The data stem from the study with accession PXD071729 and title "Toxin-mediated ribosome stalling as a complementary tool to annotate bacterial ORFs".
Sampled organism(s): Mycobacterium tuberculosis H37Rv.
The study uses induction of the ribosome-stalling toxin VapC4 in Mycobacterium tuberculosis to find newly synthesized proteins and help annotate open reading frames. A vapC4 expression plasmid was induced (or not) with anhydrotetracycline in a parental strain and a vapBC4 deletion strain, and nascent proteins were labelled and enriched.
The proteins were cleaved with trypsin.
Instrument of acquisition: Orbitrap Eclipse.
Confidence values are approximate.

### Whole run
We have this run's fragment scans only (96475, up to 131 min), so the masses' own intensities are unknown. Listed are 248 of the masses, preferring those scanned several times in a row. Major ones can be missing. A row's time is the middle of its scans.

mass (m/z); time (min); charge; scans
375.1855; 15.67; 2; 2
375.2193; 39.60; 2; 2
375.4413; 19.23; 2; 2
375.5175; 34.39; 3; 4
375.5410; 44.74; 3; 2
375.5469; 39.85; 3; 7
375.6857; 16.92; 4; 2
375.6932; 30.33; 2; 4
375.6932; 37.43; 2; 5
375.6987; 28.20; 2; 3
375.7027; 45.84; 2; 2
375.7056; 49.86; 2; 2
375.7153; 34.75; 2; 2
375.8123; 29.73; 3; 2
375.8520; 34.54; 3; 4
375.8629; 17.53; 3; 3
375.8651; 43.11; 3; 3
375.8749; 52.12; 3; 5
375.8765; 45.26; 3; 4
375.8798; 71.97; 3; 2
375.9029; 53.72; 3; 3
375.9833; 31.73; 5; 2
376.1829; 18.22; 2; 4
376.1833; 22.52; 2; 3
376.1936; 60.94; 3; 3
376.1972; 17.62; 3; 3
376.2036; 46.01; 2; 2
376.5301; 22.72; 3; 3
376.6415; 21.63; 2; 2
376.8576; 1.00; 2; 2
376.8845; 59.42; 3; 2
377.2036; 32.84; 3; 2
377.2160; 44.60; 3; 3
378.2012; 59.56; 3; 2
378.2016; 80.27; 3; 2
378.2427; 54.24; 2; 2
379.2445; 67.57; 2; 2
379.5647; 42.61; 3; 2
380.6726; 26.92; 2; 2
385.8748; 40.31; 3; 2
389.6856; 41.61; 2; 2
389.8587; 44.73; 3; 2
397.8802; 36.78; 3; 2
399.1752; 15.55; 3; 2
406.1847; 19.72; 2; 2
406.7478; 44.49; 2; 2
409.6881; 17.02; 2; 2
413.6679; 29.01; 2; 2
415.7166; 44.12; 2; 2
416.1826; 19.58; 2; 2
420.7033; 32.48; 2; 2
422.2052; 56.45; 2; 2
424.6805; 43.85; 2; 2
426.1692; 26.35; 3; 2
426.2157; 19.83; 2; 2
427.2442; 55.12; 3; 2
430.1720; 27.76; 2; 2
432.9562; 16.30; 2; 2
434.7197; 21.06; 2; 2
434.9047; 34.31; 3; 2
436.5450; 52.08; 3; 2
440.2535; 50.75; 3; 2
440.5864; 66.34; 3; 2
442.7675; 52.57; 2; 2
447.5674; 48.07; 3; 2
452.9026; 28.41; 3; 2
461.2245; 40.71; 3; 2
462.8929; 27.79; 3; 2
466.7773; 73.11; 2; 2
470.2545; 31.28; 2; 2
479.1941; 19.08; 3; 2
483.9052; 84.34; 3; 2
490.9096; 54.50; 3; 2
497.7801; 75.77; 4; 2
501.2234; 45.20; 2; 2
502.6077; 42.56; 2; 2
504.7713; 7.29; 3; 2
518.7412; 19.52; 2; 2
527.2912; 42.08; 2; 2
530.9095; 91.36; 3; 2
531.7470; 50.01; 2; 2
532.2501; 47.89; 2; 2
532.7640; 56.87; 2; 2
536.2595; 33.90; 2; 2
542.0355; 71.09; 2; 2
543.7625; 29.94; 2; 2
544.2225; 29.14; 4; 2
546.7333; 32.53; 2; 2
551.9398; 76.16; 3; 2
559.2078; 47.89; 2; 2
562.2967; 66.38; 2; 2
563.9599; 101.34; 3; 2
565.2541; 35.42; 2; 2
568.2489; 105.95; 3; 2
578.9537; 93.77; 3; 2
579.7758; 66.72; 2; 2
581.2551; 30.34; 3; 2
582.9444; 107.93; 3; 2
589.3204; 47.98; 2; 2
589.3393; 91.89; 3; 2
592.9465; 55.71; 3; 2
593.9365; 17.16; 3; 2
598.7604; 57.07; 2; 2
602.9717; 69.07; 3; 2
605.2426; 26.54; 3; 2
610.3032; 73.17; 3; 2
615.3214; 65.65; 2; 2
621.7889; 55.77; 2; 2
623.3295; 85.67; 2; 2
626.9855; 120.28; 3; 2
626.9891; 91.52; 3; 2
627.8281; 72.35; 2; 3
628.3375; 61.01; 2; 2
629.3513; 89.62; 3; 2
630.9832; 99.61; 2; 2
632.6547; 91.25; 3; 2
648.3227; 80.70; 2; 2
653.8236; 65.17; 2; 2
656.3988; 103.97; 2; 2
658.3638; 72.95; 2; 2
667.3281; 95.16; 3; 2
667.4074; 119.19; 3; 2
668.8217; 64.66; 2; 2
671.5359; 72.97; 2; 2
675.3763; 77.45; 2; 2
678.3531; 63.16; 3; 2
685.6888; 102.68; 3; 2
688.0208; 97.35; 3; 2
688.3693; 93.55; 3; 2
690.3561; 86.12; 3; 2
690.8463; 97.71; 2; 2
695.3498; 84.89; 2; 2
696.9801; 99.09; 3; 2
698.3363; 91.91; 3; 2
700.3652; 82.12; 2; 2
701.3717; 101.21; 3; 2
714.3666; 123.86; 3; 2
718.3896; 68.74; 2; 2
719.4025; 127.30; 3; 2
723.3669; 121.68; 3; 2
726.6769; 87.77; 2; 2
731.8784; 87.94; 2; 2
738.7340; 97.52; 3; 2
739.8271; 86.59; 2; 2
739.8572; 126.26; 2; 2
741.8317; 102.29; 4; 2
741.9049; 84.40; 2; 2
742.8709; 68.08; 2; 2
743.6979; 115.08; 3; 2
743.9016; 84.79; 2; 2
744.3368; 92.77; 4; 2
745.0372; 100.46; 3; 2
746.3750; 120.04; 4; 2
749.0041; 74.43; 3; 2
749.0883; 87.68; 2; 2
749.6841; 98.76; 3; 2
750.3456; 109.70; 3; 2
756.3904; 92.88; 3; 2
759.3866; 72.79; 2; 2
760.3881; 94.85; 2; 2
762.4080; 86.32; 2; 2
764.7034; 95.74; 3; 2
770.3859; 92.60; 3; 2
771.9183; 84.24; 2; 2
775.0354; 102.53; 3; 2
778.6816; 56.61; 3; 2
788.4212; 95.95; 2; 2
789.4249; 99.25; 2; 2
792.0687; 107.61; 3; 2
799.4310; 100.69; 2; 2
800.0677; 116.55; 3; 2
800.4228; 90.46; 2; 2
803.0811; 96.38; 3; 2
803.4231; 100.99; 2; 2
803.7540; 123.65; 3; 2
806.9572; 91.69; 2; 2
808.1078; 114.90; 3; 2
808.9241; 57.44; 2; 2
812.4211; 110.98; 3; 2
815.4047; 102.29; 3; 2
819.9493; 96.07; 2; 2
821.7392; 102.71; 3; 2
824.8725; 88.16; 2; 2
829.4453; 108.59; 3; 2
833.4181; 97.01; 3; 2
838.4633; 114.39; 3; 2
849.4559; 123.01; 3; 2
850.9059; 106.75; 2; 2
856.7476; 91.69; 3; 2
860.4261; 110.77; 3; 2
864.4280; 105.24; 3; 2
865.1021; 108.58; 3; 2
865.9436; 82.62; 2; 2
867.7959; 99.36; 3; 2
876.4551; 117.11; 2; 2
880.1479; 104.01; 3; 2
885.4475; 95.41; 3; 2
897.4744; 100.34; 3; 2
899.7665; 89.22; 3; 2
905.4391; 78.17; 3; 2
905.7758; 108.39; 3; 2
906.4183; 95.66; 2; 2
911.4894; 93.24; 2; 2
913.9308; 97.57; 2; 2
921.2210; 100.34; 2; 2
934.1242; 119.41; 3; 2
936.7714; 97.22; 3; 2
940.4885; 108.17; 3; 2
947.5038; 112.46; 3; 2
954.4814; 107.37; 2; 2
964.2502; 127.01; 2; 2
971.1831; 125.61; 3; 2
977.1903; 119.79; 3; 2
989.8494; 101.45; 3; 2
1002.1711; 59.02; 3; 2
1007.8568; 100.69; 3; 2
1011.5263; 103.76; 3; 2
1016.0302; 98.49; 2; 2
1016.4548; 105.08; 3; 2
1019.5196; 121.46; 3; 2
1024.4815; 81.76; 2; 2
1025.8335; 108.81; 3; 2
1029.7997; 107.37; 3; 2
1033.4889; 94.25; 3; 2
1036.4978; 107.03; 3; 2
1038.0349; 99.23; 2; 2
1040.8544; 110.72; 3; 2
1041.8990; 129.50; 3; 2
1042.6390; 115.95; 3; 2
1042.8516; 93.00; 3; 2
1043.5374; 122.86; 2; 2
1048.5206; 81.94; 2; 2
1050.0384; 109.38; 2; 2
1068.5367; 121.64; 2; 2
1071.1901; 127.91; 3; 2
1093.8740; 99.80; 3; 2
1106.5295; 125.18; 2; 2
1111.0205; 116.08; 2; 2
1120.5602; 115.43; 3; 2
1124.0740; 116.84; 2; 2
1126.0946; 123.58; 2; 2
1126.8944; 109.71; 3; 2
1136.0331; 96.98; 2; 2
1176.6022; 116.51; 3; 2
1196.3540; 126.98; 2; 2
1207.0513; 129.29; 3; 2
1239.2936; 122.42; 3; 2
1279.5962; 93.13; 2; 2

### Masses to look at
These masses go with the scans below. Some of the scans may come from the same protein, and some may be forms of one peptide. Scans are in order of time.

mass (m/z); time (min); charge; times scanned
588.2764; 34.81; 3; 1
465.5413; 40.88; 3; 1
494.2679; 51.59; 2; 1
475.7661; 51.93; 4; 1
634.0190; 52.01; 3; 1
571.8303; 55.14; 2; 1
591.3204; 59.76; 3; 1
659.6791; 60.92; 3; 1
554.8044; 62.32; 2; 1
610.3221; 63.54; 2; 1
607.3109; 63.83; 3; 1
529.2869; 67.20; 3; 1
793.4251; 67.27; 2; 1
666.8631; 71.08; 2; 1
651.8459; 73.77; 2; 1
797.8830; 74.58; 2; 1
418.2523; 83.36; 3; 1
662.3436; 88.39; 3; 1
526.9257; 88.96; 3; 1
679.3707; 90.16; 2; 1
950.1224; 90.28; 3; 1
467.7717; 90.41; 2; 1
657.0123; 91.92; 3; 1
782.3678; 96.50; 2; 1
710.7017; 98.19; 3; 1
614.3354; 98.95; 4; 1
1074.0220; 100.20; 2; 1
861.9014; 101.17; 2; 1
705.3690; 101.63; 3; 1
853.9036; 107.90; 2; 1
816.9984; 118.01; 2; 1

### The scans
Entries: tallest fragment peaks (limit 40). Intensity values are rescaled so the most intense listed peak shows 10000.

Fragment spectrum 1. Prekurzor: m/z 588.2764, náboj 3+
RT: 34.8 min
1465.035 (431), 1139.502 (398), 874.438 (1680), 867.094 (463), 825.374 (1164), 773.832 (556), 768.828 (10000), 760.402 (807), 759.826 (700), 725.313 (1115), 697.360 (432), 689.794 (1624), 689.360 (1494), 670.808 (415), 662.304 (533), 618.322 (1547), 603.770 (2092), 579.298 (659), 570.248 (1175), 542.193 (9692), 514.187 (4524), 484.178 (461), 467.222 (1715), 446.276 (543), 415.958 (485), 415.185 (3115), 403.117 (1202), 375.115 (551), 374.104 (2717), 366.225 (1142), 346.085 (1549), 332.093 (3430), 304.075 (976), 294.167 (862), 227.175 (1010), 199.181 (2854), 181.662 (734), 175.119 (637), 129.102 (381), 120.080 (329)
Peaks accounted for: y(1) +R (175.12); y(5) (662.30); y(7)++ +RD (467.22); y(10)++ +SAD (603.77); y(12)++ +GD (689.79); y(13)++ +A (725.31); y(14)++ +S (768.83); y(15)++ +L (825.37); b(2) +LL (227.18); y(14)-H2O++ (759.83); b(8)-H2O (697.36); a(2) (199.18)
Sequence: LLSAGDSADRDQAC[Carbamidomethyl]QR
Est. probability: 0.99
From: Serine/threonine-protein kinase PknK (pknK, P9WI65)

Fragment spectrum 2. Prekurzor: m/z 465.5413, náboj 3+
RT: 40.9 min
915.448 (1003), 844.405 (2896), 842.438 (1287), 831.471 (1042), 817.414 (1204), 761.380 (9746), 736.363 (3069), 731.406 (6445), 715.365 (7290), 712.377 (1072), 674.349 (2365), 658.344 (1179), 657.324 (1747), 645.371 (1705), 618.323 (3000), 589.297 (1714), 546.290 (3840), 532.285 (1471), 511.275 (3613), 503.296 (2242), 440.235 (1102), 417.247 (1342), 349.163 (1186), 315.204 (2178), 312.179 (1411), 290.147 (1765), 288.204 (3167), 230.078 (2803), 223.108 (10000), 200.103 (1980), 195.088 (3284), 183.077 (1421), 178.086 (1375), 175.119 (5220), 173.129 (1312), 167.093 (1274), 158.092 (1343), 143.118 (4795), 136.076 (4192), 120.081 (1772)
Peaks accounted for: y(1) +R (175.12); y(2) +H (312.18); y(3) +Q (440.24); y(4) +A (511.28); y(5) +F (658.34); y(6) +G (715.37); y(7) +E (844.41); y(8) +A (915.45); y(1)-NH3 (158.09); a(2) (223.11); imm. F (120.08); imm. Y (136.08)
Sequence: SYDNAEGFAQHR
Est. probability: 0.99
From: Probable acyl-CoA dehydrogenase FadE31 (fadE31, I6YGH7)

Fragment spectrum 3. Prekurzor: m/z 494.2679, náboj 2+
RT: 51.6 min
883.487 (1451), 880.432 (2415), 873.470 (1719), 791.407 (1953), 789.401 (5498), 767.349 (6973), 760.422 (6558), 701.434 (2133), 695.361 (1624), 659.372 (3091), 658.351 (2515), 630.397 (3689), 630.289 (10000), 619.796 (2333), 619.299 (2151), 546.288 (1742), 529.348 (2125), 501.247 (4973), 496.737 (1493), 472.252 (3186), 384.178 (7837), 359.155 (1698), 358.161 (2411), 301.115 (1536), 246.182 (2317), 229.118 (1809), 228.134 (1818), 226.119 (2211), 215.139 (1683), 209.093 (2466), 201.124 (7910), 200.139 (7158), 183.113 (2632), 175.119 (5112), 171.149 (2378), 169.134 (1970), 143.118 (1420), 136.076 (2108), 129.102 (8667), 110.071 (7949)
Peaks accounted for: y(1) +R (175.12); y(4) +QLL (529.35); y(5) +T (630.40); y(6) +A (701.43); y(8) +GD (873.47)
Sequence: GGGDATQLLR
Est. probability: 0.80
Could also be: something else, probability 0.20
From: Serine/threonine-protein kinase PknK (pknK, P9WI65), if the peptide is right

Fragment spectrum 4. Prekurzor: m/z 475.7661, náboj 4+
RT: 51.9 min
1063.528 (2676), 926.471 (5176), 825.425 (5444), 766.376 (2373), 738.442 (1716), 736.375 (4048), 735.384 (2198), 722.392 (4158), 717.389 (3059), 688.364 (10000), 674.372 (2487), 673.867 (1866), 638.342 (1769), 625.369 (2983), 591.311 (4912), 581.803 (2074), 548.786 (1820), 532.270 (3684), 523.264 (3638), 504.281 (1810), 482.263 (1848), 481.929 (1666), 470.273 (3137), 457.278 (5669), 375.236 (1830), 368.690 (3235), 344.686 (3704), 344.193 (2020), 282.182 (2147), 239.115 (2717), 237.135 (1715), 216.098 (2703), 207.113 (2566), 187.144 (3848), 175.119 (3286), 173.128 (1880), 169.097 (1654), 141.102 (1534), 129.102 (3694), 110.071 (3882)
Peaks accounted for: y(1) +R (175.12); y(3) +TV (375.24); y(4) +E (504.28); y(5) +S (591.31); y(6) +P (688.36); y(6)++ (344.69); y(7) +H (825.43); y(8) +T (926.47); y(9) +H (1063.53); y(9)++ (532.27); y(10)++ +V (581.80); y(11)++ +L (638.34); y(12)++ +A (673.87); y(13)++ +P (722.39); y(13)+++ (481.93); b(4) (344.19); b(5) +L (457.28); b(7) +PA (625.37); y(9)-H2O++ (523.26); internal-PA-CO (141.10); internal-PA (169.10); internal-SGA (216.10); internal-VH (237.14); internal-HT (239.12); internal-ALP (282.18); imm. H (110.07); y(13)+++ isotope (482.26); y(12)++ isotope (674.37)
Sequence: KSGALPALVHTHPSETVR
Est. probability: 0.99
From: Probable cystathionine beta-synthase Rv1077 (cbs, P9WP51)

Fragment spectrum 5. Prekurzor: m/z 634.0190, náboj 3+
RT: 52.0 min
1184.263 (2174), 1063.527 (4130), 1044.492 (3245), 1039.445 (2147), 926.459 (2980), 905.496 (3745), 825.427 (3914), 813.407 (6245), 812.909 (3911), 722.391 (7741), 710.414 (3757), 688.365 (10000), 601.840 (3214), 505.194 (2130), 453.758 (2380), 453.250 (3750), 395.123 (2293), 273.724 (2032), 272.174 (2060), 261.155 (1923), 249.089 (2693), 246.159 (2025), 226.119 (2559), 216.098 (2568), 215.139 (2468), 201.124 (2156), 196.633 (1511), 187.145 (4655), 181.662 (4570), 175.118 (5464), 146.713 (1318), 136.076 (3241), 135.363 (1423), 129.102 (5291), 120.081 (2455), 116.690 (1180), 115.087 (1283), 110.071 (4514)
The same neutral mass as scan 4, at another charge and at about the same time. The peaks in common include scan 4's y(1), y(6), y(7), y(8), y(9) and y(13)++.
Peaks accounted for: y(1) +R (175.12); y(6) (688.37); y(7) +H (825.43); y(8) +T (926.46); y(9) +H (1063.53); y(13)++ (722.39); internal-SGA (216.10); imm. H (110.07)
Sequence: KSGALPALVHTHPSETVR
Est. probability: 0.90
From: Probable cystathionine beta-synthase Rv1077 (cbs, P9WP51)

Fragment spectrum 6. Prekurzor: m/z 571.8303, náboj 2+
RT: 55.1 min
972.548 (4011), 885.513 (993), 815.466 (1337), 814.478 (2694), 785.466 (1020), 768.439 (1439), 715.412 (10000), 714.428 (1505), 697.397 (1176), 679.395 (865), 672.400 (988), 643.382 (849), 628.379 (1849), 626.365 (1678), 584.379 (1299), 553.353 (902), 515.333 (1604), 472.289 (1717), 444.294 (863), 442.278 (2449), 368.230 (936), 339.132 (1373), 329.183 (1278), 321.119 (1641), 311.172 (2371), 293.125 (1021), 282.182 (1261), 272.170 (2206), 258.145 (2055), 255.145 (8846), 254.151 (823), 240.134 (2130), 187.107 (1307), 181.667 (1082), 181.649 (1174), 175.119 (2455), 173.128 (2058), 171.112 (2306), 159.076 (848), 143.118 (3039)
Peaks accounted for: y(1) +R (175.12); y(4) +PAV (442.28); y(6) +SV (628.38); y(7) +S (715.41); y(8) +V (814.48); y(9) +A (885.51); y(10) +S (972.55); b(2) +AV (171.11); b(3) +S (258.15); b(4) +A (329.18); y(7)-H2O (697.40); b(3)-H2O (240.13); b(4)-H2O (311.17); a(2) (143.12); internal-SA (159.08); internal-VS (187.11)
Sequence: AVSAVSSVPAVR
Est. probability: 0.99
From: Cytidylate kinase (cmk, P9WPA9)

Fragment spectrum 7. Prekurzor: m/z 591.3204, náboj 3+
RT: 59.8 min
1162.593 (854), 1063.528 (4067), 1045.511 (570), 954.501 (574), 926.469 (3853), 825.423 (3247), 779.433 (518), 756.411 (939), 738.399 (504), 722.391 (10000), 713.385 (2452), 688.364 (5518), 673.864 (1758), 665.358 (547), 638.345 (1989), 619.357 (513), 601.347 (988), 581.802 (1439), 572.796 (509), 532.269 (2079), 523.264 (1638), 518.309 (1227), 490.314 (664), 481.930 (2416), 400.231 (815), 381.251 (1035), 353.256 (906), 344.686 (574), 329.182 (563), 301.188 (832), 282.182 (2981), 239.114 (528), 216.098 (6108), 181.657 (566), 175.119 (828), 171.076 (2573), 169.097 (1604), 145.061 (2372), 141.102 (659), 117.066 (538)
Compared with scan 5, this peptide measures about 128.10 Da lighter. Recurring here: that scan's y(1), y(6), y(7), y(8), y(9) and y(13)++.
Peaks accounted for: y(1) +R (175.12); y(6) (688.36); y(6)++ (344.69); y(7) +H (825.42); y(8) +T (926.47); y(9) +H (1063.53); y(9)++ (532.27); y(10) +V (1162.59); y(10)++ (581.80); y(11)++ +L (638.35); y(12)++ +A (673.86); y(13)++ +P (722.39); b(2) +SG (145.06); b(3) +A (216.10); b(4) +L (329.18); y(9)-H2O (1045.51); y(9)-H2O++ (523.26); y(10)-H2O++ (572.80); y(13)-H2O++ (713.39); a(2) (117.07); a(4) (301.19); internal-PA-CO (141.10); internal-PA (169.10); internal-HT (239.11); internal-ALP (282.18); internal-PALV (381.25); internal-PALVH (518.31); internal-PALVHT (619.36)
Sequence: SGALPALVHTHPSETVR
Est. probability: 0.99
From: Probable cystathionine beta-synthase Rv1077 (cbs, P9WP51)

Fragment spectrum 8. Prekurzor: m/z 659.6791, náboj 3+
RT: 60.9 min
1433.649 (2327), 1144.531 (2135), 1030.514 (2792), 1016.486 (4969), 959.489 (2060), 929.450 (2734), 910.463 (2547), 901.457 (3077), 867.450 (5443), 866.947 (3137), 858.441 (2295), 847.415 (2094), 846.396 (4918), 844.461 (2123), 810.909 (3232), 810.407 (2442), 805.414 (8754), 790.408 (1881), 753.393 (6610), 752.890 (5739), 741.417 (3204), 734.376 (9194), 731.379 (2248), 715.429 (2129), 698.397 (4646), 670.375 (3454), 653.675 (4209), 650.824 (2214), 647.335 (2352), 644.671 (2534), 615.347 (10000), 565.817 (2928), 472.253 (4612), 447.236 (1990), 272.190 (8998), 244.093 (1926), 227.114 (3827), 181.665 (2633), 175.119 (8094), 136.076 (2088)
Peaks accounted for: y(1) +R (175.12); y(4)++ +VLR (272.19); y(6) +GD (715.43); y(10)++ (565.82); y(14)++ (752.89); y(15)++ +D (810.41); y(16)++ +L (866.95); b(4) (472.25); b(8) (846.40); b(14) (1433.65); b(17)++ +VLR (901.46); y(6)-NH3 (698.40); y(16)-NH3++ (858.44); b(2)-NH3 (227.11); b(11)-H2O (1144.53); p-NH3+++ (653.68); y(14)++ isotope (753.39); y(15)++ isotope (810.91); y(16)++ isotope (867.45)
Sequence: SRLDGSTEQSTVGDVLRR isolated at M+1
Est. probability: 0.90
From: Probable cystathionine beta-synthase Rv1077 (cbs, P9WP51)

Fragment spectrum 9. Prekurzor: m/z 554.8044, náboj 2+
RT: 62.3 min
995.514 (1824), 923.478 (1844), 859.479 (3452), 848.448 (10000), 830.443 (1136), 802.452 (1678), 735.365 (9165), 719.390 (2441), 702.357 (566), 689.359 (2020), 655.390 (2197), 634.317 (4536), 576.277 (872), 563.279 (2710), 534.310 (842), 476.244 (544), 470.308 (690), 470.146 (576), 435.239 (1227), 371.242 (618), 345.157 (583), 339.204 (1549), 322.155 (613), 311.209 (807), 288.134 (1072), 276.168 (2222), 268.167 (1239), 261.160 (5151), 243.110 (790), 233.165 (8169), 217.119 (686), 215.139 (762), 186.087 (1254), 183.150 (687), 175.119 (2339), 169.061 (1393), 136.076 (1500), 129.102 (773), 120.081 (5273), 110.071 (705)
Peaks accounted for: y(1) +R (175.12); y(2) +T (276.17); y(4) +AE (476.24); y(5) +S (563.28); y(6) +A (634.32); y(7) +T (735.37); y(8) +L (848.45); y(9) +F (995.51); b(2) +IF (261.16); y(8)-H2O (830.44); a(2) (233.17); internal-LT (215.14); imm. F (120.08)
Sequence: IFLTASAETR
Est. probability: 0.99
From: Cytidylate kinase (cmk, P9WPA9)
Probably mixed in: GQGFGQVLM[Oxidation]R (2+, m/z 554.78): b(2) (186.09); b(3) (243.11); y(2) (322.16); y(3) (435.24); y(4) (534.31); y(6) (719.39); y(8) (923.48)

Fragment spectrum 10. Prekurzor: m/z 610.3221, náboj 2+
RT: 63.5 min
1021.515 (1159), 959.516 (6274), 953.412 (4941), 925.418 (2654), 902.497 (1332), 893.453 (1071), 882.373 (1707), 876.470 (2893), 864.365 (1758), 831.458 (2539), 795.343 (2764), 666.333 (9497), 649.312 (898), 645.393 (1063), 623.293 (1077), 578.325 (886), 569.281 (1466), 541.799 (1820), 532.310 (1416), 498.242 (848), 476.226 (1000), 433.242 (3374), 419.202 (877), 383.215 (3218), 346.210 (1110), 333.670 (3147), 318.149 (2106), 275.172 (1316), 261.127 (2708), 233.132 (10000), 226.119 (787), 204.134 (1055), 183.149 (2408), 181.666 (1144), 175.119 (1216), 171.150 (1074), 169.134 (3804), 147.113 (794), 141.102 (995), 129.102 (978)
Peaks accounted for: y(1) +K (147.11); y(2) +G (204.13); y(3) +A (275.17); y(4) +A (346.21); y(5) +S (433.24); y(6) +V (532.31); y(7) +L (645.39); y(9) +GE (831.46); y(10) +A (902.50); y(11) +G (959.52); b(2) +M[Oxidation]I (261.13); b(3) +G (318.15); y(1)-H2O (129.10); a(2) (233.13); p-CH4SO++ (578.33)
Sequence: M[Oxidation]IGAGELVSAAGK
Est. probability: 0.99
From: Probable cystathionine beta-synthase Rv1077 (cbs, P9WP51)
Probably mixed in: RFDGFGDSAPIPADHAR (3+, m/z 610.30): y(1) (175.12); y(3) (383.22); b(3) (419.20); b(4) (476.23); y(4) (498.24); y(5) (569.28); b(5) (623.29); y(6) (666.33); b(7) (795.34); y(8) (876.47); b(8) (882.37); b(9) (953.41)

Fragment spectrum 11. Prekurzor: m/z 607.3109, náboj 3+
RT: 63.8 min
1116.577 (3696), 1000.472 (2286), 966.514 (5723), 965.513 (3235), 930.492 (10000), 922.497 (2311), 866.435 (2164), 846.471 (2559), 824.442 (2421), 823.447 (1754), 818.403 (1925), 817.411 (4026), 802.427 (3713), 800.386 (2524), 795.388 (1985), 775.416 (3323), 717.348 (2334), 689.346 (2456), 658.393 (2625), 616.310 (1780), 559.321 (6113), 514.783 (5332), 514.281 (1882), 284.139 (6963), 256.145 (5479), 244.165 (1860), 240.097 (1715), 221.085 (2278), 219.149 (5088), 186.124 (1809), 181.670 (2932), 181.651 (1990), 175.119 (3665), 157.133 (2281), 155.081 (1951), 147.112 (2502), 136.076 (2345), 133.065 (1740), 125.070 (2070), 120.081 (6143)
Peaks accounted for: y(1) +R (175.12); y(5) (559.32); y(6) +V (658.39); y(8) +ST (846.47); b(6) (616.31); b(7) +T (717.35)
Sequence: SRLDGSTEQSTVGDVLR
Est. probability: 0.90
From: Probable cystathionine beta-synthase Rv1077 (cbs, P9WP51)

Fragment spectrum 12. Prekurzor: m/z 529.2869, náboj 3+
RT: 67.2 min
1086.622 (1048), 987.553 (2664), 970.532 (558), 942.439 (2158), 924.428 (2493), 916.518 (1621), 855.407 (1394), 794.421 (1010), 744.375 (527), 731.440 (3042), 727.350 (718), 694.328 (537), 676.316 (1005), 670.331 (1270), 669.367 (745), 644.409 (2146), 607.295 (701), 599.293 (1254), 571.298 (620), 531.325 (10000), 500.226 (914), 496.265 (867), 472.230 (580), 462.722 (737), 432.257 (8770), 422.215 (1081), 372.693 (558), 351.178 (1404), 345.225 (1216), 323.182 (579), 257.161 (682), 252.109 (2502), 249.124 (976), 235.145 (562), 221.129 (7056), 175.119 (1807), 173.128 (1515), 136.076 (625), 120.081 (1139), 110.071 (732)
Peaks accounted for: y(1) +R (175.12); y(3) +AV (345.23); y(4) +S (432.26); y(5) +V (531.33); y(6) +L (644.41); y(7) +S (731.44); y(9) +GQ (916.52); y(10) +A (987.55); y(11) +V (1086.62); y(14)++ +GGH (669.37); b(2) +TF (249.12); b(5) +GGH (500.23); b(6) +V (599.29); b(7) +A (670.33); b(8) +G (727.35); b(9) +Q (855.41); b(10) +S (942.44); y(2)-NH3 (257.16); y(10)-NH3 (970.53); b(10)-H2O (924.43); b(10)-H2O++ (462.72); a(2) (221.13); a(5) (472.23); a(6) (571.30); internal-GGH (252.11); internal-GGHV (351.18); imm. H (110.07); imm. F (120.08)
Sequence: TFGGHVAGQSLVSAVR
Est. probability: 0.99
From: Probable acyl-CoA thioesterase II TesB2 (TEII) (tesB2, I6X4S7)

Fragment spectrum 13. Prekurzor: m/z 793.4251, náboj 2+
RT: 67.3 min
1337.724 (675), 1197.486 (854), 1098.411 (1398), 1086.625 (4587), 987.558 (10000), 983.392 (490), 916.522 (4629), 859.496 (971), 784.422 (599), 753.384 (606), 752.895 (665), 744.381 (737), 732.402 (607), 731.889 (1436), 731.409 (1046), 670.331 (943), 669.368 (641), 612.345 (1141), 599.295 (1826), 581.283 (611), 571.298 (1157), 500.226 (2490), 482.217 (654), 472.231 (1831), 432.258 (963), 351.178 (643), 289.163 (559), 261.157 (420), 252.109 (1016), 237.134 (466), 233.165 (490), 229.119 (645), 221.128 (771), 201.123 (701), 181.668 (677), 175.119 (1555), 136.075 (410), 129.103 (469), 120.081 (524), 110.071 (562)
Same neutral mass as scan 12, at another charge and at about the same time. Recurring here: scan 12's b(6), b(7), y(1), y(4), y(9), y(10), y(11) and y(14)++.
Peaks accounted for: y(1) +R (175.12); y(4) +SAV (432.26); y(8) (859.50); y(9) +G (916.52); y(10) +A (987.56); y(11) +V (1086.63); y(12)++ +H (612.35); y(14) +GG (1337.72); y(14)++ (669.37); b(5) (500.23); b(6) +V (599.30); b(7) +A (670.33); b(5)-H2O (482.22); b(6)-H2O (581.28); a(2) (221.13); a(5) (472.23); a(6) (571.30); p-H2O++ (784.42); internal-SL (201.12); internal-HV (237.13); internal-GGH (252.11); internal-GGHV (351.18); imm. H (110.07); imm. F (120.08)
Sequence: TFGGHVAGQSLVSAVR
Est. probability: 0.99
From: Probable acyl-CoA thioesterase II TesB2 (TEII) (tesB2, I6X4S7)

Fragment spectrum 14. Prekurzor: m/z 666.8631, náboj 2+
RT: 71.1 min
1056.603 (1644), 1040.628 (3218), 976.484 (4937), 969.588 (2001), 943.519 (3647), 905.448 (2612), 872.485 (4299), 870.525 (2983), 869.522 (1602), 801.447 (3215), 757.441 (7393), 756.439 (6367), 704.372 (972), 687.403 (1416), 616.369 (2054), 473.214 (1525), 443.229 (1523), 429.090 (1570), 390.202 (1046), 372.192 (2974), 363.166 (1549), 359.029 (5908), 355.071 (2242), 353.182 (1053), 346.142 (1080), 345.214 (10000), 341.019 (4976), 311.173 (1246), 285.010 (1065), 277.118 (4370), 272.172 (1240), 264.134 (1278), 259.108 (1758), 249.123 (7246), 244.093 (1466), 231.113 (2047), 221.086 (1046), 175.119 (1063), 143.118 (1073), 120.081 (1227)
Peaks accounted for: y(3) +PTK (345.21); y(6) +ASI (616.37); y(7) +A (687.40); y(8) +N (801.45); y(9) +A (872.49); y(10) +A (943.52); y(11) +L (1056.60); b(2) +EF (277.12); b(3) +L (390.20); b(2)-H2O (259.11); b(3)-H2O (372.19); b(4)-H2O (443.23); a(2) (249.12); imm. F (120.08)
Sequence: EFLAANAASIPTK
Est. probability: 0.99
From: Probable acyl-CoA dehydrogenase FadE31 (fadE31, I6YGH7)

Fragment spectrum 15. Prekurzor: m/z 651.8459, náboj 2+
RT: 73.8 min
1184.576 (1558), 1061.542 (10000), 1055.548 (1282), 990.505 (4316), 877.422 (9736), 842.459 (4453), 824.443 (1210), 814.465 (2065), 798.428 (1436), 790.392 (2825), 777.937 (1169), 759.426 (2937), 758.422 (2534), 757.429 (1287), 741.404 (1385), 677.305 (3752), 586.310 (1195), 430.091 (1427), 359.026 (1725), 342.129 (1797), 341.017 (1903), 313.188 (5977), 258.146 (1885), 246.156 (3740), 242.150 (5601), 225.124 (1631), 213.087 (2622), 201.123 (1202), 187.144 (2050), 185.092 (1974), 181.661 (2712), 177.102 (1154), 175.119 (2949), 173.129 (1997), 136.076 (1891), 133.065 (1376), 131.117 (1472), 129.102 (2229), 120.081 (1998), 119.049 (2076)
Peaks accounted for: y(1) +R (175.12); y(2) +A (246.16); y(6) (677.31); y(7) +L (790.39); y(8) +S (877.42); y(9) +I (990.51); y(10) +A (1061.54); b(2) +IQ (242.15); b(3) +A (313.19); b(2)-NH3 (225.12); internal-IS-CO (173.13); internal-IS (201.12); internal-SLG (258.15)
Sequence: IQAISLGC[Carbamidomethyl]VDAR
Est. probability: 0.99
From: tRNA(Ile)-lysidine synthase (tilS, P9WG53)

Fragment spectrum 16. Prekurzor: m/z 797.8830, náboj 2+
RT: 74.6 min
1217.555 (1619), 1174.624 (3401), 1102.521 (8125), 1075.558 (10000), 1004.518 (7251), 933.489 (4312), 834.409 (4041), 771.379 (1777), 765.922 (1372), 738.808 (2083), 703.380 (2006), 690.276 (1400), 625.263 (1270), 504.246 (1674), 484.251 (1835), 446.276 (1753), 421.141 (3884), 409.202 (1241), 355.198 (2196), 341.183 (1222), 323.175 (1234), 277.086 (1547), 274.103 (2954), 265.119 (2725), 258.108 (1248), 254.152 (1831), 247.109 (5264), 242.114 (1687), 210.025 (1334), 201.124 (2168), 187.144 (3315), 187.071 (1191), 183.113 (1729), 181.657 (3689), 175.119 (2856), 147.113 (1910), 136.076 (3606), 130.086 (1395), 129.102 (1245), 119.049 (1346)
Peaks accounted for: y(1) +R (175.12); y(4) +GLT (446.28); y(6) +QE (703.38); y(7) +M (834.41); y(8) +V (933.49); y(9) +A (1004.52); y(10) +A (1075.56); y(11) +V (1174.62); b(3) +SGE (274.10); b(4) +M[Oxidation] (421.14); y(7)-NH3++ (409.20); internal-GE (187.07); internal-QE (258.11); internal-EM[Oxidation] (277.09)
Sequence: SGEM[Oxidation]VAAVMQEGLTR
Est. probability: 0.99
From: Probable acyl-CoA thioesterase II TesB2 (TEII) (tesB2, I6X4S7)

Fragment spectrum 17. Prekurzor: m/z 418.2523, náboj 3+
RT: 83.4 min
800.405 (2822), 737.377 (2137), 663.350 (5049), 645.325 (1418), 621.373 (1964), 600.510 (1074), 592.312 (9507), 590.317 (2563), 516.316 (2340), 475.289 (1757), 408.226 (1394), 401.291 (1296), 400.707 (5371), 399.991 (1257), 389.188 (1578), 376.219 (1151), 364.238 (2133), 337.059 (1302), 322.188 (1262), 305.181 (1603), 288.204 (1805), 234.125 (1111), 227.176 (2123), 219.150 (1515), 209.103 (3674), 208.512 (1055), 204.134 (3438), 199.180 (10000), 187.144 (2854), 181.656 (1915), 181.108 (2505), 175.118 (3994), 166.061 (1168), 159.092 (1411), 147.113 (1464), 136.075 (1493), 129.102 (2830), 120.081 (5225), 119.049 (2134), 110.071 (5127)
Peaks accounted for: y(1) +K (147.11); y(2) +G (204.13); y(4) +GF (408.23); y(6) +PS (592.31); y(7) +A (663.35); y(8) +H (800.41); y(8)++ (400.71); b(2) +LI (227.18); y(1)-H2O (129.10); a(2) (199.18); internal-HA-CO (181.11); internal-HA (209.10); internal-IHA (322.19); internal-LIH (364.24); imm. H (110.07); imm. F (120.08)
Sequence: LILIHAPSGFGK
Est. probability: 0.99
From: Serine/threonine-protein kinase PknK (pknK, P9WI65)

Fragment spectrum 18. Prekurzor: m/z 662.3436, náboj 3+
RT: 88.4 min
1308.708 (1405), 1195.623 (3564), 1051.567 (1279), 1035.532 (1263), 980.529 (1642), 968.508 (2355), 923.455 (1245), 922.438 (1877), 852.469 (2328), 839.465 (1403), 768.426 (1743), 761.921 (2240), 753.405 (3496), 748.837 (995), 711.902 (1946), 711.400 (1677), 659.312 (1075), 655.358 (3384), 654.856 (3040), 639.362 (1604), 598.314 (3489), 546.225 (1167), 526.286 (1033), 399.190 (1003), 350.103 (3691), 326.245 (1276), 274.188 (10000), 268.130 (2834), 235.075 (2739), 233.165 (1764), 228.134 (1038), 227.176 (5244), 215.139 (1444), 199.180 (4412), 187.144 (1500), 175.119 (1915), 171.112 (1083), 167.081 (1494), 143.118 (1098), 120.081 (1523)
Peaks accounted for: y(1) +R (175.12); y(2) +V (274.19); y(5) +HLD (639.36); y(6) +N (753.41); y(7) +V (852.47); y(8) +Q (980.53); y(9) +A (1051.57); y(9)++ (526.29); y(11) +GS (1195.62); y(11)++ (598.31); y(12) +L (1308.71); y(12)++ (654.86); y(13)++ +L (711.40); y(14)++ +T (761.92); b(2) +M[Oxidation]S (235.08); b(3) +D (350.10); b(4)-CH4SO (399.19); b(5)-H2O (546.23); b(6)-H2O (659.31); internal-LG-CO (143.12); internal-LG (171.11); internal-LT-CO (187.14); internal-LL-CO (199.18); internal-LT (215.14); internal-LL (227.18); internal-QV (228.13); y(12)++ isotope (655.36); y(13)++ isotope (711.90)
Sequence: M[Oxidation]SDLTLLGSAQVNHLDVR
Est. probability: 0.99
From: Probable acyl-CoA thioesterase II TesB2 (TEII) (tesB2, I6X4S7)

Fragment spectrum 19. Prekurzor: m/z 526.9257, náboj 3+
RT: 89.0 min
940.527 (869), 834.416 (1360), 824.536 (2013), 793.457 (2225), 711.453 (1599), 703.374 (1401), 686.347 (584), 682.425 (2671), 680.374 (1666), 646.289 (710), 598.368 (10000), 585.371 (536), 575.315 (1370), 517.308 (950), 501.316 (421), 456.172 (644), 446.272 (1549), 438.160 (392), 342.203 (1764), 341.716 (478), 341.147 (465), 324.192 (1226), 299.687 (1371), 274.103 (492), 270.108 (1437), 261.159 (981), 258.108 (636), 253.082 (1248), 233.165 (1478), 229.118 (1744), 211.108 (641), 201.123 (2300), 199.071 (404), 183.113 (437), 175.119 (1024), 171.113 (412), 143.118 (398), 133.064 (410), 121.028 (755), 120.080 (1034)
Relative to scan 16, this peptide measures about 16.00 Da lighter. The peaks in common include that scan's b(3), y(1), y(4), y(6) and y(7).
Peaks accounted for: y(1) +R (175.12); y(4) +GLT (446.27); y(5) +E (575.32); y(6) +Q (703.37); y(7) +M (834.42); b(3) +SGE (274.10); b(7) (646.29); y(6)-NH3 (686.35)
Sequence: SGEMVAAVMQEGLTR
Est. probability: 0.99
From: Probable acyl-CoA thioesterase II TesB2 (TEII) (tesB2, I6X4S7)

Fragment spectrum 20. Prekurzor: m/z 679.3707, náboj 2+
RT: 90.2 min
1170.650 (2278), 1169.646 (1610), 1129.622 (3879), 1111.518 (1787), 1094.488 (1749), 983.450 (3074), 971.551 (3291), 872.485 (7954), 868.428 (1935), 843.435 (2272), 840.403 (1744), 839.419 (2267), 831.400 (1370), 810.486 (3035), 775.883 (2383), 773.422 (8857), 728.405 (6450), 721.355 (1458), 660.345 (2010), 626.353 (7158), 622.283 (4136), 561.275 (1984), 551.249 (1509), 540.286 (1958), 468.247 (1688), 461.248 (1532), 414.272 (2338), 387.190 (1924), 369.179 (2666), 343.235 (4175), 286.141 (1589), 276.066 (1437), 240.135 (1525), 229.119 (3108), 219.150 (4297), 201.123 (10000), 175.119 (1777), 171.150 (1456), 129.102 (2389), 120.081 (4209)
Peaks accounted for: y(3) +PVK (343.24); y(4) +A (414.27); y(6) +PD (626.35); y(7) +F (773.42); y(8) +V (872.49); y(9) +V (971.55); y(11) +GT (1129.62); b(2) +DI (229.12); b(3) +G (286.14); b(4) +T (387.19); y(1)-H2O (129.10); b(4)-H2O (369.18); b(5)-H2O (468.25); a(2) (201.12); imm. F (120.08)
Sequence: DIGTVVFPDAPVK
Est. probability: 0.99
From: Cytidylate kinase (cmk, P9WPA9)

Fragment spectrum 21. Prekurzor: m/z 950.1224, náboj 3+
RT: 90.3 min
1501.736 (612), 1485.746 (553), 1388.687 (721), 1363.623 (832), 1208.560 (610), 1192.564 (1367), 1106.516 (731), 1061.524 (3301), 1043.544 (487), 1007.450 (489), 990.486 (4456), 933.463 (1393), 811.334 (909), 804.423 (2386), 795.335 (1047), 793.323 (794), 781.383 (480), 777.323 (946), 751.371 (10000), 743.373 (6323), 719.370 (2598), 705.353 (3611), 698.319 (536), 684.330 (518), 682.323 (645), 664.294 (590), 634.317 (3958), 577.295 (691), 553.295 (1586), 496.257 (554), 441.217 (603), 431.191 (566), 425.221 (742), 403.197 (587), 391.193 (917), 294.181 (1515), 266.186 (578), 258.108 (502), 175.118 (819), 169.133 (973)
Peaks accounted for: y(1) +R (175.12); y(3) +SE (391.19); y(5) +SV (577.30); y(6) +G (634.32); y(7) +A (705.35); y(8) +V (804.42); y(9) +E (933.46); y(10) +G (990.49); y(11) +A (1061.52); y(12) +M (1192.56); y(14) +PV (1388.69); y(15) +P (1485.75); y(15)++ (743.37); b(6) (664.29); b(7) +M[Oxidation] (811.33); b(9) +PV (1007.45); b(10) +V (1106.52); b(13) +GAE (1363.62); b(4)-H2O (431.19); b(7)-H2O (793.32); internal-GAE (258.11); internal-PPV (294.18); internal-PPVM (425.22); internal-PPVMA (496.26); internal-PVVGAE (553.30)
Sequence: EYGVSQM[Oxidation]PVVGAEPPVMAGEVAGSVSER
Est. probability: 0.99
From: Probable cystathionine beta-synthase Rv1077 (cbs, P9WP51)

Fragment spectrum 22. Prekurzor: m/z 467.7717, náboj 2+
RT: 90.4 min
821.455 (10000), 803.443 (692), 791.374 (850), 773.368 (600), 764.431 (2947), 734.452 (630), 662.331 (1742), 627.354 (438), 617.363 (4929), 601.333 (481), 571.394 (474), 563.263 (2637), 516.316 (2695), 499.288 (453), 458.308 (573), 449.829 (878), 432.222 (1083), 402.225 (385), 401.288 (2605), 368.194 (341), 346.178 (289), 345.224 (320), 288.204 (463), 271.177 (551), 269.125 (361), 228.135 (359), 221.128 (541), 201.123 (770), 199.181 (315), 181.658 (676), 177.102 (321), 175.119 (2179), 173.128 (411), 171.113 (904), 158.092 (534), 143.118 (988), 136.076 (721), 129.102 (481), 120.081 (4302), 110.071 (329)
Peaks accounted for: y(1) +R (175.12); y(2) +I (288.20); y(3) +I (401.29); y(4) +D (516.32); y(5) +T (617.36); y(6) +F (764.43); y(7) +G (821.46); b(2) +LG (171.11); y(1)-NH3 (158.09); y(2)-NH3 (271.18); y(4)-NH3 (499.29); y(7)-H2O (803.44); y(7)-H2O++ (402.23); a(2) (143.12); imm. F (120.08)
Sequence: LGFTDIIR
Est. probability: 0.99
From: GCN5-like protein acetyltransferase Rv2170 (Rv2170, O53504)
Probably mixed in: VQSALLEVMQER (3+, m/z 468.25): b(2) (228.14); y(3) (432.22); y(4) (563.26); y(5) (662.33); y(6) (791.37)

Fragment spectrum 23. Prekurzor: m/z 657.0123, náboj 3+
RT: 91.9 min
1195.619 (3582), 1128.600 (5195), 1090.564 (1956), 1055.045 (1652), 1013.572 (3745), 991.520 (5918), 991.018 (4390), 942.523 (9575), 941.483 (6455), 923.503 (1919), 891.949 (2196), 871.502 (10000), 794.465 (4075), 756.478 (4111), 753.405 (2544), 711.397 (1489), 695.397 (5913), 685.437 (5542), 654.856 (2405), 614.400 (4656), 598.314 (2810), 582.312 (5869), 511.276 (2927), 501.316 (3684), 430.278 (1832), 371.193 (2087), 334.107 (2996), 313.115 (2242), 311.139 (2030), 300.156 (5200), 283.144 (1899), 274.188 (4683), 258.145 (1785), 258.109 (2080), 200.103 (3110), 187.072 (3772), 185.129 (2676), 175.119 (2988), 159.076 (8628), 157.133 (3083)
Relative to scan 18, the neutral mass is about 15.99 Da lighter. Recurring here: that scan's y(1), y(2), y(6), y(11), y(11)++, y(12)++ and y(13)++. Moved by the same mass: that scan's b(3) to 334.11.
Peaks accounted for: y(1) +R (175.12); y(2) +V (274.19); y(6) (753.41); y(11) (1195.62); y(11)++ (598.31); y(12)++ +L (654.86); y(13)++ +L (711.40); b(3) +MSD (334.11)
Sequence: MSDLTLLGSAQVNHLDVR
Est. probability: 0.90
From: Probable acyl-CoA thioesterase II TesB2 (TEII) (tesB2, I6X4S7)

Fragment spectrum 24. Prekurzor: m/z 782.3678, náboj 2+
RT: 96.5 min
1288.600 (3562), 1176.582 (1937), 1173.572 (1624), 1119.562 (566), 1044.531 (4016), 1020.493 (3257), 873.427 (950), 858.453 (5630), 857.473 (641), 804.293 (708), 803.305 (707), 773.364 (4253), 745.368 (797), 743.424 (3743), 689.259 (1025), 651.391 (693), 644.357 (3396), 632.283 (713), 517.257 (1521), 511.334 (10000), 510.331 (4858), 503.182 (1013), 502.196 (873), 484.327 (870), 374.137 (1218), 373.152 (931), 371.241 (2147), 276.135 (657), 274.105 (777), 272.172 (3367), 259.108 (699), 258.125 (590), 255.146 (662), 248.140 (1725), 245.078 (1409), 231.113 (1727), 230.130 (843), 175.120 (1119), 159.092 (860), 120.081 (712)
Peaks accounted for: y(1) +R (175.12); y(2) +P (272.17); y(3) +V (371.24); y(4) +I (484.33); y(5) +C[Carbamidomethyl] (644.36); y(6) +V (743.42); y(7) +D (858.45); y(8) +W (1044.53); y(9) +E (1173.57); y(10) +D (1288.60); b(2) +QF (276.14); y(2)-NH3 (255.15); b(2)-H2O (258.13); b(2)-NH3 (259.11); b(3)-H2O (373.15); b(3)-NH3 (374.14); b(4)-H2O (502.20); b(4)-NH3 (503.18); b(5)-NH3 (689.26); b(6)-H2O (803.31); b(6)-NH3 (804.29); a(2) (248.14); p-H2O++ (773.36); internal-DE (245.08); imm. F (120.08); imm. W (159.09)
Sequence: QFDEWDVC[Carbamidomethyl]IVPR
Est. probability: 0.99
From: Probable acyl-CoA thioesterase II TesB2 (TEII) (tesB2, I6X4S7)

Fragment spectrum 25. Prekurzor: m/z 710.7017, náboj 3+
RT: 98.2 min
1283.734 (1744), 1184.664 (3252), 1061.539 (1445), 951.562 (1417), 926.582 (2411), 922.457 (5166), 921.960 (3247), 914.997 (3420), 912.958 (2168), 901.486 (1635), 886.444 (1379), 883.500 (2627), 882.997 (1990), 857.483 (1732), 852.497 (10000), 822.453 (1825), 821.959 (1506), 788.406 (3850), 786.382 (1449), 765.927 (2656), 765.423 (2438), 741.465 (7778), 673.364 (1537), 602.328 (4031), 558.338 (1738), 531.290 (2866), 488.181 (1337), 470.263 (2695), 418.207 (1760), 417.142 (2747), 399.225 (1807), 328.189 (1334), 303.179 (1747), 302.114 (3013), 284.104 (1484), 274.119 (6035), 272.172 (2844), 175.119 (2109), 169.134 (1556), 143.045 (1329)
Peaks accounted for: y(1) +R (175.12); y(7) (741.47); y(9) +GK (926.58); y(11) +EE (1184.66); y(12) +V (1283.73); y(14)++ +M[Oxidation]V (765.42); y(15)++ +L (821.96); y(16)++ +A (857.48); y(17)++ +D (915.00); b(2) +DW (302.11); b(3) +D (417.14); b(4) +A (488.18); y(17)-CH4SO++ (883.00); b(2)-H2O (284.10); a(2) (274.12); y(14)++ isotope (765.93); y(15)++ isotope (822.45); y(17)-CH4SO++ isotope (883.50)
Sequence: DWDALM[Oxidation]VVEEGKPVGVITR
Est. probability: 0.99
From: Probable cystathionine beta-synthase Rv1077 (cbs, P9WP51)
Probably mixed in: DVLAAVPGLPVVDR (2+, m/z 710.91): b(3) (328.19); b(4) (399.23); b(5) (470.26); y(8) (852.50); y(9) (951.56)

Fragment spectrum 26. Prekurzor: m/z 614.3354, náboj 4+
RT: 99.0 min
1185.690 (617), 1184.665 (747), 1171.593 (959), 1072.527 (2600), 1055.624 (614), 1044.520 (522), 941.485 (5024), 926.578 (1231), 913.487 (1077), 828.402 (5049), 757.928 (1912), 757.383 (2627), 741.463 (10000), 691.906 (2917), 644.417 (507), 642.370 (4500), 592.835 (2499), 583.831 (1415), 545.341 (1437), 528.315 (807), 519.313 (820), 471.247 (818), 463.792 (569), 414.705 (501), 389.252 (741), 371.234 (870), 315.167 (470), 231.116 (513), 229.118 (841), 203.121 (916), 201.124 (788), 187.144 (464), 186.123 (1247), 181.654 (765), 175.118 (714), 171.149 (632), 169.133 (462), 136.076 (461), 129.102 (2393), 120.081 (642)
Against scan 25, this peptide measures about 324.23 Da heavier. The peaks in common include that scan's y(1), y(7), y(9) and y(11).
Peaks accounted for: y(1) +R (175.12); y(3) +IT (389.25); y(5) +GV (545.34); y(6) +V (644.42); y(7) +P (741.46); y(7)++ (371.23); y(9) +GK (926.58); y(9)++ (463.79); y(10) +E (1055.62); y(10)++ (528.32); y(11) +E (1184.67); y(11)++ (592.84); y(12)++ +V (642.37); y(13)++ +V (691.91); b(7) (828.40); b(7)++ (414.71); b(8) +L (941.49); b(8)++ (471.25); b(9) +M (1072.53); b(10) +V (1171.59); y(3)-H2O++ (186.12); y(10)-H2O++ (519.31); y(11)-H2O++ (583.83); a(8) (913.49); internal-VE-CO (201.12); internal-MV-CO (203.12); internal-VE (229.12); internal-MV (231.12); internal-EGK (315.17)
Sequence: ALRDWDALMVVEEGKPVGVITR
Est. probability: 0.99
From: Probable cystathionine beta-synthase Rv1077 (cbs, P9WP51)

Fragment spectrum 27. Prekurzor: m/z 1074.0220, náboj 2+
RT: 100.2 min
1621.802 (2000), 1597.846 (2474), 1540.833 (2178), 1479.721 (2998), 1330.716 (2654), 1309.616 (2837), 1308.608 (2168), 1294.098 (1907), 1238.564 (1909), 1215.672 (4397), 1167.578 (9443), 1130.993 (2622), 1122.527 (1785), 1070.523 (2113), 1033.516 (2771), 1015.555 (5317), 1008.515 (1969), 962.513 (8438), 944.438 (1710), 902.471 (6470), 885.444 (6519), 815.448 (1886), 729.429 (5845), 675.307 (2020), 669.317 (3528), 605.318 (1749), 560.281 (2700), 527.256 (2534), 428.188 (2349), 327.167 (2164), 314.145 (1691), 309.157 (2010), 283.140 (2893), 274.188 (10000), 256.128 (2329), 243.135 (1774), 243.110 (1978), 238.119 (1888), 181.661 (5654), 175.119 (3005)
Peaks accounted for: y(1) +R (175.12); y(2) +V (274.19); y(7) (729.43); y(10) +DYD (1122.53); y(12) +AD (1308.61); b(3) +NAQ (314.15); b(4) +N (428.19); b(5) +V (527.26); y(12) isotope (1309.62)
Sequence: NAQNVAAGLADDYDGVLADVR
Est. probability: 0.90
From: Cytidylate kinase (cmk, P9WPA9)

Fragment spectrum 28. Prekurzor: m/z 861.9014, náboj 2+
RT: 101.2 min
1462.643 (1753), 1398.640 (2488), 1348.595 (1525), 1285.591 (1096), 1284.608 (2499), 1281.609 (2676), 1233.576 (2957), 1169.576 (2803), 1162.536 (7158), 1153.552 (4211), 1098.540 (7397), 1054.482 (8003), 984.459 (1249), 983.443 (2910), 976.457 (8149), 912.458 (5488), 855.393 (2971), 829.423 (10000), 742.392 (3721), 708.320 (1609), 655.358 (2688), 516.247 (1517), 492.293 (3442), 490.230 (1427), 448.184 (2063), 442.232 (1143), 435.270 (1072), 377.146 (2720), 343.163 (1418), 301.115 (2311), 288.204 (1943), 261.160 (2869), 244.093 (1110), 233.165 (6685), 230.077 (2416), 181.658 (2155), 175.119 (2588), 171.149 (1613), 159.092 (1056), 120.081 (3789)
Peaks accounted for: y(1) +R (175.12); y(2) +L (288.20); y(3) +F (435.27); y(4) +G (492.29); y(5) +Y (655.36); y(6) +S (742.39); y(7) +S (829.42); y(8) +M[Oxidation] (976.46); y(9) +W (1162.54); y(10) +A (1233.58); y(11) +D (1348.60); y(12) +N (1462.64); b(2) +IF (261.16); b(4) +ND (490.23); y(8)-CH4SO (912.46); y(9)-CH4SO (1098.54); y(10)-CH4SO (1169.58); y(11)-CH4SO (1284.61); y(12)-CH4SO (1398.64); a(2) (233.17); internal-ND (230.08); internal-NDA (301.12); internal-FND (377.15); internal-FNDA (448.18); imm. F (120.08); imm. W (159.09)
Sequence: IFNDAWM[Oxidation]SSYGFLR
Est. probability: 0.99
From: Probable cystathionine beta-synthase Rv1077 (cbs, P9WP51)
Probably mixed in: VVDGAQVAQFMC[Carbamidomethyl]ELR (2+, m/z 861.92): b(5) (442.23); y(5) (708.32); y(7) (983.44); y(8) (1054.48); y(9) (1153.55); y(10) (1281.61)

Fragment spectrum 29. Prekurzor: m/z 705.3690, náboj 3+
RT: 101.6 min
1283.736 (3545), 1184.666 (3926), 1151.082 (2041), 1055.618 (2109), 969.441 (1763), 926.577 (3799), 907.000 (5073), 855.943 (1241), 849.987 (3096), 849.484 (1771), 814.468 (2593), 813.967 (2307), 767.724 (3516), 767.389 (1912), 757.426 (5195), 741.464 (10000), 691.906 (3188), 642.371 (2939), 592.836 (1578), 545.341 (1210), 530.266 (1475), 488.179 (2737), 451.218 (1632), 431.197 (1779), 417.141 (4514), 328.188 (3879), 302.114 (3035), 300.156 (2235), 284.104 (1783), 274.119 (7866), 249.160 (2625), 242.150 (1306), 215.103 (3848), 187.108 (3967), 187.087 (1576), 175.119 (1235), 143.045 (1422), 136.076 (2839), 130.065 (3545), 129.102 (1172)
Compared with scan 25, this peptide measures about 16.00 Da lighter. Shared peaks include scan 25's b(2), b(3), b(4), y(1), y(7), y(9), y(11) and y(12). Shifted by that mass, divided by the ion's charge: scan 25's y(14)++ to 757.43, y(15)++ to 813.97, y(16)++ to 849.48, y(17)++ to 907.00.
Peaks accounted for: y(1) +R (175.12); y(5) (545.34); y(7) +PV (741.46); y(9) +GK (926.58); y(10) +E (1055.62); y(11) +E (1184.67); y(11)++ (592.84); y(12) +V (1283.74); y(12)++ (642.37); y(13)++ +V (691.91); y(14)++ +M (757.43); y(15)++ +L (813.97); y(16)++ +A (849.48); y(17)++ +D (907.00); b(2) +DW (302.11); b(3) +D (417.14); b(4) +A (488.18); b(2)-H2O (284.10); a(2) (274.12); internal-DAL (300.16); internal-VVE (328.19); internal-DALM (431.20); y(15)++ isotope (814.47); y(16)++ isotope (849.99)
Sequence: DWDALMVVEEGKPVGVITR
Est. probability: 0.99
From: Probable cystathionine beta-synthase Rv1077 (cbs, P9WP51)

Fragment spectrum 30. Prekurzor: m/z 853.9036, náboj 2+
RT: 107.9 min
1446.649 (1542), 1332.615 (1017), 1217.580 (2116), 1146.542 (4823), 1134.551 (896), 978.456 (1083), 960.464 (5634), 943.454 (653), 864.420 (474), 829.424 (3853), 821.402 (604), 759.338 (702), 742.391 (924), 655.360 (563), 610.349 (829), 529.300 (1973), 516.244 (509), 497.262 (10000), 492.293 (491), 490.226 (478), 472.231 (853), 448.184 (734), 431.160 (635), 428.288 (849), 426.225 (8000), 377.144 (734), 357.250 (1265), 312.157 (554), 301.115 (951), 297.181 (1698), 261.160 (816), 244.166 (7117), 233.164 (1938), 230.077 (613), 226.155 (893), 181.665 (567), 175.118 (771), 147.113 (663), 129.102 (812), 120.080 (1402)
Against scan 28, this peptide measures about 16.00 Da lighter. The peaks in common include scan 28's b(2), b(4), y(1), y(4), y(5), y(6) and y(7). Shifted by that mass: scan 28's y(8) to 960.46, y(9) to 1146.54, y(10) to 1217.58, y(11) to 1332.62, y(12) to 1446.65.
Peaks accounted for: y(1) +R (175.12); y(4) +GFL (492.29); y(5) +Y (655.36); y(6) +S (742.39); y(7) +S (829.42); y(8) +M (960.46); y(9) +W (1146.54); y(10) +A (1217.58); y(11) +D (1332.62); y(12) +N (1446.65); b(2) +IF (261.16); b(4) +ND (490.23); a(2) (233.16); internal-NDA (301.12); internal-FND (377.14); internal-FNDA (448.18); imm. F (120.08)
Sequence: IFNDAWMSSYGFLR
Est. probability: 0.99
From: Probable cystathionine beta-synthase Rv1077 (cbs, P9WP51)

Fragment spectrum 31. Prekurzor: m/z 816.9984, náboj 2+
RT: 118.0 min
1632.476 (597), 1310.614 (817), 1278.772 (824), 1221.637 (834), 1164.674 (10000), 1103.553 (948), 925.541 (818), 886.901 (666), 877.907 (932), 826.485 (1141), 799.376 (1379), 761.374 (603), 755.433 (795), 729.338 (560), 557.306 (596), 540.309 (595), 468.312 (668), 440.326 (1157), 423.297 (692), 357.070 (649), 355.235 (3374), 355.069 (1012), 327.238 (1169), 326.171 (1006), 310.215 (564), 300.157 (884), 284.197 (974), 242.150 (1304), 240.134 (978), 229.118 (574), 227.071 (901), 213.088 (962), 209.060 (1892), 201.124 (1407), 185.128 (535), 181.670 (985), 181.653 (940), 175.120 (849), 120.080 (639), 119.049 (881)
Peaks accounted for: y(1) +R (175.12); y(7) (755.43); y(8) +A (826.49); y(9) +V (925.54); y(12) +PAA (1164.67); b(3) +LGI (284.20); b(4) +A (355.24); b(5) +L (468.31); a(4) (327.24); a(5) (440.33); internal-PAA (240.13); internal-GIA (242.15); internal-ADL (300.16)
Sequence: LGIALPAAVAADLLAPR isolated at M+1
Est. probability: 0.90
From: Serine/threonine-protein kinase PknK (pknK, P9WI65)

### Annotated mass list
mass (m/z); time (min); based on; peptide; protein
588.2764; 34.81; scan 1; LLSAGDSADRDQAC[Carbamidomethyl]QR; pknK
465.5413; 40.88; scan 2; SYDNAEGFAQHR; fadE31
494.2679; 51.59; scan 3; GGGDATQLLR (uncertain); pknK, if the peptide is right
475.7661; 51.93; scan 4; KSGALPALVHTHPSETVR; cbs
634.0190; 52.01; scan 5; KSGALPALVHTHPSETVR; cbs
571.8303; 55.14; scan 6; AVSAVSSVPAVR; cmk
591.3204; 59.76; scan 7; SGALPALVHTHPSETVR; cbs
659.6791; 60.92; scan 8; SRLDGSTEQSTVGDVLRR isolated at M+1; cbs
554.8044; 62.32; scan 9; IFLTASAETR; cmk
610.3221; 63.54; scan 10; M[Oxidation]IGAGELVSAAGK; cbs
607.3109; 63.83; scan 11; SRLDGSTEQSTVGDVLR; cbs
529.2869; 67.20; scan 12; TFGGHVAGQSLVSAVR; tesB2
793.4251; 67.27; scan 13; TFGGHVAGQSLVSAVR; tesB2
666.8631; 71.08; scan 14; EFLAANAASIPTK; fadE31
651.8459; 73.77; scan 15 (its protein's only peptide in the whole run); IQAISLGC[Carbamidomethyl]VDAR; tilS (rests on one peptide)
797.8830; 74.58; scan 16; SGEM[Oxidation]VAAVMQEGLTR; tesB2
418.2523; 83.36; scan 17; LILIHAPSGFGK; pknK
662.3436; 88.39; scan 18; M[Oxidation]SDLTLLGSAQVNHLDVR; tesB2
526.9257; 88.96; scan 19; SGEMVAAVMQEGLTR; tesB2
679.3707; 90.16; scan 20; DIGTVVFPDAPVK; cmk
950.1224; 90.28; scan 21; EYGVSQM[Oxidation]PVVGAEPPVMAGEVAGSVSER; cbs
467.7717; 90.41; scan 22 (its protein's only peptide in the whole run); LGFTDIIR; Rv2170 (rests on one peptide)
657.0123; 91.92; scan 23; MSDLTLLGSAQVNHLDVR; tesB2
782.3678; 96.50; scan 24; QFDEWDVC[Carbamidomethyl]IVPR; tesB2
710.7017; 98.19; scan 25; DWDALM[Oxidation]VVEEGKPVGVITR; cbs
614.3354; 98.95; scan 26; ALRDWDALMVVEEGKPVGVITR; cbs
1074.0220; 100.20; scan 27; NAQNVAAGLADDYDGVLADVR; cmk
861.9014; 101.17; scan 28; IFNDAWM[Oxidation]SSYGFLR; cbs
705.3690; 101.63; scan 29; DWDALMVVEEGKPVGVITR; cbs
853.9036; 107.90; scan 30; IFNDAWMSSYGFLR; cbs
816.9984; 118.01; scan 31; LGIALPAAVAADLLAPR isolated at M+1; pknK

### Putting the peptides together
- Scans 1, 17 and 31: 3 peptides of Serine/threonine-protein kinase PknK (pknK, P9WI65). These scans cover residues 363-374, 993-1009 and 1032-1047 of its 1110 residues. Scan 3 may belong here too.
- Scans 2 and 14: 2 peptides of Probable acyl-CoA dehydrogenase FadE31 (fadE31, I6YGH7). These scans cover residues 18-42 of its 377 residues.
- Scans 4, 5, 7, 8, 10, 11, 21, 25, 26, 28, 29 and 30: 9 peptides of Probable cystathionine beta-synthase Rv1077 (cbs, P9WP51). These scans cover residues 305-354, 362-389 and 416-450 of its 464 residues.
- Scans 6, 9, 20 and 27: 4 peptides of Cytidylate kinase (cmk, P9WPA9). These scans cover residues 100-111, 134-156 and 161-181 of its 230 residues.
- Scans 12, 13, 16, 18, 19, 23 and 24: 4 peptides of Probable acyl-CoA thioesterase II TesB2 (TEII) (tesB2, I6X4S7). These scans cover residues 32-47, 144-155, 192-209 and 257-271 of its 281 residues.